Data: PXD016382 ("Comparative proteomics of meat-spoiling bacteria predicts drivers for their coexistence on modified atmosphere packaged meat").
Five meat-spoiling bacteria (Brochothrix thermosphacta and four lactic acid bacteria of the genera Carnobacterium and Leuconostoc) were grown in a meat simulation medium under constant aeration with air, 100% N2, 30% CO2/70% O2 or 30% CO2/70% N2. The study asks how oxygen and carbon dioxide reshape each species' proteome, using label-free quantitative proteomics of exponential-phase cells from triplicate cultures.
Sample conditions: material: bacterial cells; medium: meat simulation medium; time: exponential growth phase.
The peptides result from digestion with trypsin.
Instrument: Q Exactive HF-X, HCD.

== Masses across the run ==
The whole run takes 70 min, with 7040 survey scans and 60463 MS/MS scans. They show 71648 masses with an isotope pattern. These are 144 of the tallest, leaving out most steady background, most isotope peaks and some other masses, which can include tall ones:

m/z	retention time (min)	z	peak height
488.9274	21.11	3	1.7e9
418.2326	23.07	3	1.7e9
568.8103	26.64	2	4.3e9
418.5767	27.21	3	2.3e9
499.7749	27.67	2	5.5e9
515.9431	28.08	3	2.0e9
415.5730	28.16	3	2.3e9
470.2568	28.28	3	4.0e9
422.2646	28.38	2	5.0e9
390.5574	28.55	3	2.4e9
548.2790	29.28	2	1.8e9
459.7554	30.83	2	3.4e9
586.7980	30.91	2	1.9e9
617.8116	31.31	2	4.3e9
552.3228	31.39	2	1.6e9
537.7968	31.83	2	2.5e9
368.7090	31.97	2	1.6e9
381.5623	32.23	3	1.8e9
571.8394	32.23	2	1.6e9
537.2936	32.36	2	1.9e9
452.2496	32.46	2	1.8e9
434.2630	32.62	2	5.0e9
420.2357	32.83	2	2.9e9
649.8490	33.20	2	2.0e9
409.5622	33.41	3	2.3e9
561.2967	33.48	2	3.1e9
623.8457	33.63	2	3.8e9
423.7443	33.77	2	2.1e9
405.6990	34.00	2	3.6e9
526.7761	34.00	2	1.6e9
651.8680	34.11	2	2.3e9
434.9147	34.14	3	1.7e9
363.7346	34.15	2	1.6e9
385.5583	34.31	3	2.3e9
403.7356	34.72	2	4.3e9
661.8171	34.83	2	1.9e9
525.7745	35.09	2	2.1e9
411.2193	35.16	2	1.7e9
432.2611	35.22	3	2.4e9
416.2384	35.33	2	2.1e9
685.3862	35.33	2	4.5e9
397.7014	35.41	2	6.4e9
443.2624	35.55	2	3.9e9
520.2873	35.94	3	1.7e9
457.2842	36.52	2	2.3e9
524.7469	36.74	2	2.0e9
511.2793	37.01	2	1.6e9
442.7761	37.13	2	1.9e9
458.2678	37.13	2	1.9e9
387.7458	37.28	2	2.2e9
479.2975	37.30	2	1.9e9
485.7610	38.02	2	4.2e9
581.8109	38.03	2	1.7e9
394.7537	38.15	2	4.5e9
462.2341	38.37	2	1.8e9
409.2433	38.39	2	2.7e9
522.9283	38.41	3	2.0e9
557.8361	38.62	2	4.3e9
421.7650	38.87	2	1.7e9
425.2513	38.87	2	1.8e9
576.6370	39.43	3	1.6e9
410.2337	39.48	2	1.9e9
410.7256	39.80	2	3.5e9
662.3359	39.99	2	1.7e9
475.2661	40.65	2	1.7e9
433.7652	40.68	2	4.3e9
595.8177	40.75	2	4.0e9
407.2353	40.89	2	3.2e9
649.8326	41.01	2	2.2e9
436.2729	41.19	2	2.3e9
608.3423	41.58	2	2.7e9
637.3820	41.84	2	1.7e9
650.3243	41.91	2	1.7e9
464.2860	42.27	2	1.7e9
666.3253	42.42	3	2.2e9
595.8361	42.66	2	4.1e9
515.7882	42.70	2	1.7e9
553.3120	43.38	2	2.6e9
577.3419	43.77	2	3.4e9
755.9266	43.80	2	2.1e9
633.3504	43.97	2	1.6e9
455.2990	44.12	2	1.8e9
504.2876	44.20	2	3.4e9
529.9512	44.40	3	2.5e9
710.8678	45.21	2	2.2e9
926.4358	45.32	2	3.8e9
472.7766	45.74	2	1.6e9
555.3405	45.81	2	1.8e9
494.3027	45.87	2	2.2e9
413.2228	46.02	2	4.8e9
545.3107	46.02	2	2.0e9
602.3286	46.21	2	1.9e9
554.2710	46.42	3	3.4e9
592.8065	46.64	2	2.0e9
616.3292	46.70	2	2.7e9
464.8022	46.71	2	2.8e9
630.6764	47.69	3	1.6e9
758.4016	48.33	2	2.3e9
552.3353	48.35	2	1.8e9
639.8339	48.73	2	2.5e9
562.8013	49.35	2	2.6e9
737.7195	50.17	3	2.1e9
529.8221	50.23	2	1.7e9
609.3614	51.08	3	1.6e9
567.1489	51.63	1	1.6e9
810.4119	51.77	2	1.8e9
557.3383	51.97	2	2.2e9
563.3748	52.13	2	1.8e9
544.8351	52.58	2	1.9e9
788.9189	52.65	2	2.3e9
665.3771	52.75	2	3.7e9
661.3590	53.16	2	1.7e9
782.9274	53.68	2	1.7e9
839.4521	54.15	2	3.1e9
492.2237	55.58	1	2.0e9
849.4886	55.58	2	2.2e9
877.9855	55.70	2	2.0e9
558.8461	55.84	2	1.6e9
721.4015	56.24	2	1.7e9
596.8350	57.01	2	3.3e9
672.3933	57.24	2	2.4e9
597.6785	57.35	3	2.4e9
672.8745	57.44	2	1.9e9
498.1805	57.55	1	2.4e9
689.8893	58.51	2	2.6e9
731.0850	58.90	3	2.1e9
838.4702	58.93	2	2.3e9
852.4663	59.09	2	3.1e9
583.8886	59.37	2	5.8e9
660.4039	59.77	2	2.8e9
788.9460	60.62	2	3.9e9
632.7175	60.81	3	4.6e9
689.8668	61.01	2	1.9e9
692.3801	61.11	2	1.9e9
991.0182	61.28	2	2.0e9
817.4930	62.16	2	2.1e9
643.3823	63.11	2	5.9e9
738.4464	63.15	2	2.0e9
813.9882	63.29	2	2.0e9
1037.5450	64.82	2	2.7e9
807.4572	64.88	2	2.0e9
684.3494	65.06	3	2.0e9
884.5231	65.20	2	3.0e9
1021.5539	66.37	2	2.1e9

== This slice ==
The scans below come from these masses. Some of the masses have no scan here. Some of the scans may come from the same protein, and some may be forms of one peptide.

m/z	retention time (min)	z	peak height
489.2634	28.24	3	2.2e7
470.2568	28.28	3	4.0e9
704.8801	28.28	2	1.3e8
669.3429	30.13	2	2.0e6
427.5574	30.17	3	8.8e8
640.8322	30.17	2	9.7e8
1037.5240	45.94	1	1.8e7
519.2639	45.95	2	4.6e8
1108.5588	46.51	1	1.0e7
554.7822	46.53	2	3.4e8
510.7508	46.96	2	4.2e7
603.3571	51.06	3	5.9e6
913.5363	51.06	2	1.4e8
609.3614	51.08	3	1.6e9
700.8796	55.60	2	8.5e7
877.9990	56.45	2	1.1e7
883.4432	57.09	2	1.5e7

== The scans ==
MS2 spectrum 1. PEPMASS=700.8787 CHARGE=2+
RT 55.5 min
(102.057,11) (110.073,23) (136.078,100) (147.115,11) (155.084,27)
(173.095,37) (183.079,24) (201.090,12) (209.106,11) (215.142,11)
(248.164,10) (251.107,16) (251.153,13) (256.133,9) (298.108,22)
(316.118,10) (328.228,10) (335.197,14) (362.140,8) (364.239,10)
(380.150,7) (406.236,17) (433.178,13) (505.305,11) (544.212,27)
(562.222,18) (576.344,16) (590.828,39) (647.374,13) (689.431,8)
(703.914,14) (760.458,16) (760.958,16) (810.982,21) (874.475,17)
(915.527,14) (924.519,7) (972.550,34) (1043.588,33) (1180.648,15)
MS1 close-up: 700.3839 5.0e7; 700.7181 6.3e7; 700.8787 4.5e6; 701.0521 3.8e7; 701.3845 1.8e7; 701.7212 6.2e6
Fragment ions: nothing assigned
Putative IDs: no peptide assigned

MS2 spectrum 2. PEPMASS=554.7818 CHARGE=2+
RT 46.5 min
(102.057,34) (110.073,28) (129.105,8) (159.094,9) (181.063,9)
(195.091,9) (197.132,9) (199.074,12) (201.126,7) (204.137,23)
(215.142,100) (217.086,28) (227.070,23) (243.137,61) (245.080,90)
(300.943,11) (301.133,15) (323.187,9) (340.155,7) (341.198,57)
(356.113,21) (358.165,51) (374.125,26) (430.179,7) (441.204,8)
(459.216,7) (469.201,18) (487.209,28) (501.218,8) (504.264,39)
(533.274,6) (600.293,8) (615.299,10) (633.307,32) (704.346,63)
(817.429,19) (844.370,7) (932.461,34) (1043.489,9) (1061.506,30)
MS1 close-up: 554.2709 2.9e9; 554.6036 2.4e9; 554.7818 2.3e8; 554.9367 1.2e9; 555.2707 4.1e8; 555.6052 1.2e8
Fragment ions: 533.274 y6 | 243.137 b2 | 633.307 b5 | 201.126 y2-NH3 | 459.216 y5-NH3 | 615.299 b5-H2O | 215.142 a2 | 159.094 imm(W)
Putative IDs:
- IEWFGSNGKA (0.90)
From: Fructose-1,6-bisphosphate aldolase, class II (fba, A0A1D2LKQ5)

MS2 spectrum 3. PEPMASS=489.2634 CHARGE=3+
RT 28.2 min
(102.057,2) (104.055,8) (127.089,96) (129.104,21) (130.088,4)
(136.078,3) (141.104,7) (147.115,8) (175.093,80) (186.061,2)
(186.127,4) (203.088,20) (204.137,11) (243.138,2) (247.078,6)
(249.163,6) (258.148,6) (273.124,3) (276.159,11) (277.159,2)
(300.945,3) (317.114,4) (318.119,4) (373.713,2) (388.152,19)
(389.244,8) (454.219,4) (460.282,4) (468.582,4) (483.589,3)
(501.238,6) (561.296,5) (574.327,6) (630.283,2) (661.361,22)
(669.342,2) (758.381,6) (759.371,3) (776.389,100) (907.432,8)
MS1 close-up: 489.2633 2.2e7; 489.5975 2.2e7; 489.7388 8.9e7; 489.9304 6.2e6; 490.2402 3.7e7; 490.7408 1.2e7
Fragment ions: 147.115 y1 | 204.137 y2 | 561.296 y5 | 373.713 y6(2+) | 669.342 y11(2+) | 129.104 y1-H2O | 130.088 y1-NH3 | 186.127 y2-H2O | 483.589 precursor-NH3(3+) | 102.057 imm(E) | 136.078 imm(Y)
Putative IDs:
- KYIEEGK(+57.02)DLEGK (0.15)
- KYIEE(+57.02)GKDLEGK (0.10)
- KYIE(+57.02)EGKDLEGK (0.05)
From: Fructose-1,6-bisphosphate aldolase, class II (fba, A0A1D2LKQ5), if the peptide is right

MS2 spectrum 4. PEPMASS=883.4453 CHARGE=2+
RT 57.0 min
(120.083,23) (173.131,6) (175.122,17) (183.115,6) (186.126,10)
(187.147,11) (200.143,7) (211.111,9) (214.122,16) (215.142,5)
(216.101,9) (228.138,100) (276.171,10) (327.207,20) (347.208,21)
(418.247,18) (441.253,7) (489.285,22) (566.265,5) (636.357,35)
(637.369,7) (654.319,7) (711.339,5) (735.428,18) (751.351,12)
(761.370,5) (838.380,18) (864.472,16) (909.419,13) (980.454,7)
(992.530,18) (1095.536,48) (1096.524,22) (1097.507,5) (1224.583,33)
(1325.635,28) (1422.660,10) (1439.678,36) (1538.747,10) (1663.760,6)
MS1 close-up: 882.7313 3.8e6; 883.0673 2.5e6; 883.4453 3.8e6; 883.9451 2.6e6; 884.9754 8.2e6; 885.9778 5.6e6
Fragment ions: 175.122 y1 | 276.171 y2 | 347.208 y3 | 418.247 y4 | 489.285 y5 | 636.357 y6 | 735.428 y7 | 864.472 y8 | 992.530 y9 | 1095.536 y10 | 1224.583 y11 | 1325.635 y12 | 1439.678 y13 | 1538.747 y14 | 228.138 b2 | 327.207 b3 | 441.253 b4 | 1422.660 y13-NH3 | 711.339 y13-H2O(2+) | 761.370 y14-NH3(2+) | 211.111 b2-NH3 | 654.319 b6-NH3 | 200.143 a2 | 186.126 NV-CO internal | 214.122 NV internal | 216.101 NT internal | 120.083 imm(F)
Putative IDs:
- INVNTECQEVFAAATR (0.99)
From: Fructose-1,6-bisphosphate aldolase, class II (fba, A0A1D2LKQ5)

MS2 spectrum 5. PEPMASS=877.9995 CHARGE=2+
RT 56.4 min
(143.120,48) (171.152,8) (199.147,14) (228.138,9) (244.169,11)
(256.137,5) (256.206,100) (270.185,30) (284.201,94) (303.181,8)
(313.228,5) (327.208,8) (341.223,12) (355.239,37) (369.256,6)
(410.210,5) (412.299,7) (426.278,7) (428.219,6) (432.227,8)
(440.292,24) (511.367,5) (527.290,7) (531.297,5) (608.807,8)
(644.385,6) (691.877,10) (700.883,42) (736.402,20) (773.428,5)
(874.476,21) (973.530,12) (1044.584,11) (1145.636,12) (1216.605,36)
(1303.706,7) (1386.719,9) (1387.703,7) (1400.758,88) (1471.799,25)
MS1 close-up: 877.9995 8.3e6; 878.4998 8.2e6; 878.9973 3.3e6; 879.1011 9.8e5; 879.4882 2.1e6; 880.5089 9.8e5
Fragment ions: 303.181 y2 | 432.227 y3 | 531.297 y4 | 644.385 y5 | 773.428 y6 | 874.476 y7 | 1044.584 y9 | 1145.636 y10 | 1303.706 y12 | 1400.758 y13 | 700.883 y13(2+) | 1471.799 y14 | 736.402 y14(2+) | 284.201 b2 | 355.239 b3 | 691.877 y13-H2O(2+) | 143.120 a1 | 256.206 a2 | 428.219 PGTTA internal | 527.290 PGTTAV internal
Putative IDs:
- (+57.02)-LLAPGTTAVTELVEQR (0.70)
From: Fructose-1,6-bisphosphate aldolase, class II (fba, A0A1D2LKQ5), if the peptide is right

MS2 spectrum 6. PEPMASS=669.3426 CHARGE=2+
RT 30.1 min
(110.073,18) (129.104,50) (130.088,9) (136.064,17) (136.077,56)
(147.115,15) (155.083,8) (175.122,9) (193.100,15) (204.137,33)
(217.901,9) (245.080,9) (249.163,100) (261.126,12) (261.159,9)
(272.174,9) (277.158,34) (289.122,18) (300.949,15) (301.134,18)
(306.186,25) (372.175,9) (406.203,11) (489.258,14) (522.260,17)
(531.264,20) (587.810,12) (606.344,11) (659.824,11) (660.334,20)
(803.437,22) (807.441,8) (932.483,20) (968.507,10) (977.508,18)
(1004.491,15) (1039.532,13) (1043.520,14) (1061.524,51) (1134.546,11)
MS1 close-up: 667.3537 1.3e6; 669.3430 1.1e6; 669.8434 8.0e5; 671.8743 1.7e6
Fragment ions: 147.115 y1 | 204.137 y2 | 803.437 y7 | 932.483 y8 | 1061.524 y9 | 531.264 y9(2+) | 587.810 y10(2+) | 277.158 b2 | 406.203 b3 | 1134.546 b9 | 129.104 y1-H2O | 130.088 y1-NH3 | 1043.520 y9-H2O | 522.260 y9-H2O(2+) | 249.163 a2 | 660.334 precursor-H2O(2+) | 136.077 imm(Y)
Putative IDs:
- YIEEGK(+57.02)DLEGK (0.45)
- YIEEGKDLE(+57.02)GK (0.15)
- YIEEGKD(+57.02)LEGK (0.10)
From: Fructose-1,6-bisphosphate aldolase, class II (fba, A0A1D2LKQ5), if the peptide is right

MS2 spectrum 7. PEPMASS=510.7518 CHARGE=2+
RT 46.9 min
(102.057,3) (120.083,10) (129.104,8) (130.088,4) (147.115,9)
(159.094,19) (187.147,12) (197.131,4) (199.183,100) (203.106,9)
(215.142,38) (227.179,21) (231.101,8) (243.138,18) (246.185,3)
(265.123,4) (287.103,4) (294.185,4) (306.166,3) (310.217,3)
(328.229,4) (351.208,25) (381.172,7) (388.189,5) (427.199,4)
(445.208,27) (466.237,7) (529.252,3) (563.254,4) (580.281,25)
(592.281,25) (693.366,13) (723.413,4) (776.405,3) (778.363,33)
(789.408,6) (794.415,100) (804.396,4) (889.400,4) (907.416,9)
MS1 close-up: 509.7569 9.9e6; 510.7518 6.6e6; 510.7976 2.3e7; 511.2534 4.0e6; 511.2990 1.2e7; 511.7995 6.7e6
Fragment ions: 147.115 y1 | 388.189 y4 | 445.208 y5 | 592.281 y6 | 778.363 y7 | 907.416 y8 | 243.138 b2 | 129.104 y1-H2O | 130.088 y1-NH3 | 427.199 y5-H2O | 381.172 y7-NH3(2+) | 889.400 y8-H2O | 215.142 a2 | 102.057 imm(E) | 120.083 imm(F) | 159.094 imm(W)
Putative IDs:
- IEWFGSN(-17.03)GK (0.70)
From: Fructose-1,6-bisphosphate aldolase, class II (fba, A0A1D2LKQ5), if the peptide is right

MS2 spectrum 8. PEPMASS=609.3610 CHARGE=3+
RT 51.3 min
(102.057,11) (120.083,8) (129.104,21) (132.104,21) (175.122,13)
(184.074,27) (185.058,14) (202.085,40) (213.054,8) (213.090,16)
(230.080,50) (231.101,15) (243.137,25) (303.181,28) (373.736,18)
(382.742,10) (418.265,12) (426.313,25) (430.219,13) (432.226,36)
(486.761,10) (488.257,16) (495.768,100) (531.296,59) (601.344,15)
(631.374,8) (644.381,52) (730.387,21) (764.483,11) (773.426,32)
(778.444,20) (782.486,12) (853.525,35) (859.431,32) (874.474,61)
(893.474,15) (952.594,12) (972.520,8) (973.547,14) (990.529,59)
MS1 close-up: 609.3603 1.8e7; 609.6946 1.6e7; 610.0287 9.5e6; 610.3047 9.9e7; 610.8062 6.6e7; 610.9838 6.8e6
Fragment ions: 175.122 y1 | 303.181 y2 | 432.226 y3 | 531.296 y4 | 644.381 y5 | 773.426 y6 | 874.474 y7 | 973.547 y8 | 426.313 b4 | 782.486 b8 | 853.525 b9 | 952.594 b10 | 764.483 b8-H2O | 382.742 b8-H2O(2+) | 418.265 b9-H2O(2+) | 102.057 imm(E)
Putative IDs:
- KLLAPGTTAVTELVEQR (0.99)
From: Fructose-1,6-bisphosphate aldolase, class II (fba, A0A1D2LKQ5)

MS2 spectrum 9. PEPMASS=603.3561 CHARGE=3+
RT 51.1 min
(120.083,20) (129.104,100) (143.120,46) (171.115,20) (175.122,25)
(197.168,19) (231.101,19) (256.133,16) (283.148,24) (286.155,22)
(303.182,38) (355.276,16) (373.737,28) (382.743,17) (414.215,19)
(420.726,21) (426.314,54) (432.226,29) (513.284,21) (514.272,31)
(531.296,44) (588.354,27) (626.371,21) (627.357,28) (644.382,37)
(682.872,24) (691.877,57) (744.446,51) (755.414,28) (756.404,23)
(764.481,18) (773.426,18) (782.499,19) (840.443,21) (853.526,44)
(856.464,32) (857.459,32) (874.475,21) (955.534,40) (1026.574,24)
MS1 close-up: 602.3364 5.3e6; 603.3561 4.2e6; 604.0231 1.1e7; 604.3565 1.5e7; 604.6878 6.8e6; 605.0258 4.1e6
Against scan 8, this peptide measures about 18.01 Da lighter. Recurring here: that scan's b4, b9, y1, y2, y3, y4, y5 and y6. Moved by the same mass: scan 8's y7 to 856.464, y8 to 955.534.
Fragment ions: 175.122 y1 | 303.182 y2 | 432.226 y3 | 531.296 y4 | 644.382 y5 | 773.426 y6 | 856.464 y7 | 955.534 y8 | 1026.574 y9 | 691.877 y13(2+) | 355.276 b3 | 426.314 b4 | 853.526 b9 | 286.155 y2-NH3 | 414.215 y3-H2O | 513.284 y4-H2O | 514.272 y4-NH3 | 626.371 y5-H2O | 627.357 y5-NH3 | 755.414 y6-H2O | 756.404 y6-NH3 | 682.872 y13-H2O(2+) | 764.481 b8-H2O | 382.743 b8-H2O(2+) | 143.120 AV-CO internal | 171.115 AV internal | 256.133 PGT internal
Putative IDs:
- KLLAPGTTAVT(-18.01)ELVEQR (0.80)
From: Fructose-1,6-bisphosphate aldolase, class II (fba, A0A1D2LKQ5), if the peptide is right

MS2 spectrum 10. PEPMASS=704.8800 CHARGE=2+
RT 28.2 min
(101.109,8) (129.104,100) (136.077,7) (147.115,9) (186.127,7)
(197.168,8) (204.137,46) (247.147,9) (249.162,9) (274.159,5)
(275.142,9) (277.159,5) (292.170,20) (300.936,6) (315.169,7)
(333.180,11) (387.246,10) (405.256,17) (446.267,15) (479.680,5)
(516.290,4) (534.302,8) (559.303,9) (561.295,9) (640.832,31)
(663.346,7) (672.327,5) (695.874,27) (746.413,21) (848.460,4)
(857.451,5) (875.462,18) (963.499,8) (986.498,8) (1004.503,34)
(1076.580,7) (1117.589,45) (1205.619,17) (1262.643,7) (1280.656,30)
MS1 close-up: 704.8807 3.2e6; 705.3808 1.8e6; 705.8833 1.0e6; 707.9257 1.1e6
Fragment ions: 147.115 y1 | 204.137 y2 | 333.180 y3 | 446.267 y4 | 561.295 y5 | 746.413 y7 | 875.462 y8 | 1004.503 y9 | 1117.589 y10 | 559.303 y10(2+) | 1280.656 y11 | 640.832 y11(2+) | 292.170 b2 | 405.256 b3 | 534.302 b4 | 663.346 b5 | 848.460 b7 | 963.499 b8 | 1076.580 b9 | 1205.619 b10 | 1262.643 b11 | 129.104 y1-H2O | 186.127 y2-H2O | 315.169 y3-H2O | 857.451 y8-H2O | 986.498 y9-H2O | 274.159 b2-H2O | 275.142 b2-NH3 | 387.246 b3-H2O | 516.290 b4-H2O | 101.109 a1 | 695.874 precursor-H2O(2+) | 249.162 YI-CO internal | 277.159 YI internal | 136.077 imm(Y)
Putative IDs:
- KYIEEGKDLEGK (0.99)
From: Fructose-1,6-bisphosphate aldolase, class II (fba, A0A1D2LKQ5)

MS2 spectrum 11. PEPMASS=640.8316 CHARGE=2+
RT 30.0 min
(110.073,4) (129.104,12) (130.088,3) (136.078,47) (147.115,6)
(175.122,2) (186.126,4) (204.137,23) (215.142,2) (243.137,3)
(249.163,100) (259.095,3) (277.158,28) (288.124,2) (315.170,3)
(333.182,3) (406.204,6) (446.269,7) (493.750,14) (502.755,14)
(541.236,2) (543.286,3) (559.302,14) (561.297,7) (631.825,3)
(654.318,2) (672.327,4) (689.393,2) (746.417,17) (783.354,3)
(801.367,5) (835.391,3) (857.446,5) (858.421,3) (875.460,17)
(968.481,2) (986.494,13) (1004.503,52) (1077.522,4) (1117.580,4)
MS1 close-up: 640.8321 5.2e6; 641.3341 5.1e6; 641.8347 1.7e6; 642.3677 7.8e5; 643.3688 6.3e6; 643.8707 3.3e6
Relative to scan 10, the neutral mass is about 128.10 Da lighter. The peaks in common include scan 10's y3, y4, y5, y7, y8, y9, y10 and y10(2+). Moved by the same mass: that scan's b3 to 277.158 (b2 here), b4 to 406.204 (b3 here), b8 to 835.391 (b7 here), b10 to 1077.522 (b9 here).
Fragment ions: 147.115 y1 | 204.137 y2 | 333.182 y3 | 446.269 y4 | 561.297 y5 | 689.393 y6 | 746.417 y7 | 875.460 y8 | 1004.503 y9 | 502.755 y9(2+) | 1117.580 y10 | 559.302 y10(2+) | 277.158 b2 | 406.204 b3 | 835.391 b7 | 1077.522 b9 | 129.104 y1-H2O | 130.088 y1-NH3 | 186.126 y2-H2O | 315.170 y3-H2O | 543.286 y5-H2O | 857.446 y8-H2O | 986.494 y9-H2O | 493.750 y9-H2O(2+) | 249.163 a2 | 631.825 precursor-H2O(2+) | 215.142 IE-CO internal | 243.137 IE internal | 259.095 EE internal | 136.078 imm(Y)
Putative IDs:
- YIEEGKDLEGK (0.99)
From: Fructose-1,6-bisphosphate aldolase, class II (fba, A0A1D2LKQ5)

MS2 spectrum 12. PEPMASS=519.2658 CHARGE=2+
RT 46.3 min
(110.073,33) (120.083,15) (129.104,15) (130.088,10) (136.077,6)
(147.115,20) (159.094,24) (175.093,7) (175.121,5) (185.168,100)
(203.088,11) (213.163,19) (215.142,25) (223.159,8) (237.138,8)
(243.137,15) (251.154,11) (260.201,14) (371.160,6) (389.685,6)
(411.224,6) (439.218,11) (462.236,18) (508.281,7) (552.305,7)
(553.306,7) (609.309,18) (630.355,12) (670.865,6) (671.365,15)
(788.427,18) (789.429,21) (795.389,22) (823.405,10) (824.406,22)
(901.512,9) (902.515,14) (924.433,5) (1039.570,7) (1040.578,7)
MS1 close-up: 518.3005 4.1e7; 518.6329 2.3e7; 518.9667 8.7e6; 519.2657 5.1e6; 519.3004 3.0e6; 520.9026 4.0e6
Fragment ions: 147.115 y1 | 462.236 y5 | 609.309 y6 | 795.389 y7 | 924.433 y8 | 243.137 b2 | 129.104 y1-H2O | 130.088 y1-NH3 | 389.685 y7-NH3(2+) | 215.142 a2 | 120.083 imm(F) | 159.094 imm(W)
Putative IDs:
- IEWFGSNGK (0.99)
From: Fructose-1,6-bisphosphate aldolase, class II (fba, A0A1D2LKQ5)

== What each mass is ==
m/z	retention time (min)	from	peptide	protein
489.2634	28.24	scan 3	KYIEEGK(+57.02)DLEGK (only a guess)	fba, if the peptide is right
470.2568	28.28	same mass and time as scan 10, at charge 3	KYIEEGKDLEGK	fba
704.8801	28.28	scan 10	KYIEEGKDLEGK	fba
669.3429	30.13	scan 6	YIEEGK(+57.02)DLEGK (only a guess)	fba, if the peptide is right
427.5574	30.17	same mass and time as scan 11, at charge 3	YIEEGKDLEGK	fba
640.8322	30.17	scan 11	YIEEGKDLEGK	fba
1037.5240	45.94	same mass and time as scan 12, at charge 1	IEWFGSNGK	fba
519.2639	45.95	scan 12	IEWFGSNGK	fba
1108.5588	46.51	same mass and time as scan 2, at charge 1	IEWFGSNGKA	fba
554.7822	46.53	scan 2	IEWFGSNGKA	fba
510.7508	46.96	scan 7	IEWFGSN(-17.03)GK (uncertain)	fba, if the peptide is right
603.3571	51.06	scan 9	KLLAPGTTAVT(-18.01)ELVEQR (uncertain)	fba, if the peptide is right
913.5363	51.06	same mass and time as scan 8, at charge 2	KLLAPGTTAVTELVEQR	fba
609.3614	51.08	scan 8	KLLAPGTTAVTELVEQR	fba
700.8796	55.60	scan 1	unassigned	-
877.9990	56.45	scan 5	(+57.02)-LLAPGTTAVTELVEQR (uncertain)	fba, if the peptide is right
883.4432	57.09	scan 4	INVNTECQEVFAAATR	fba

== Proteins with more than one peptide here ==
- Scans 2, 4, 8, 10, 11 and 12: 6 peptides of Fructose-1,6-bisphosphate aldolase, class II (fba, A0A1D2LKQ5). These scans cover residues 229-256 and 262-288 of its 288 residues. Scans 3, 5, 6, 7 and 9 may belong here too.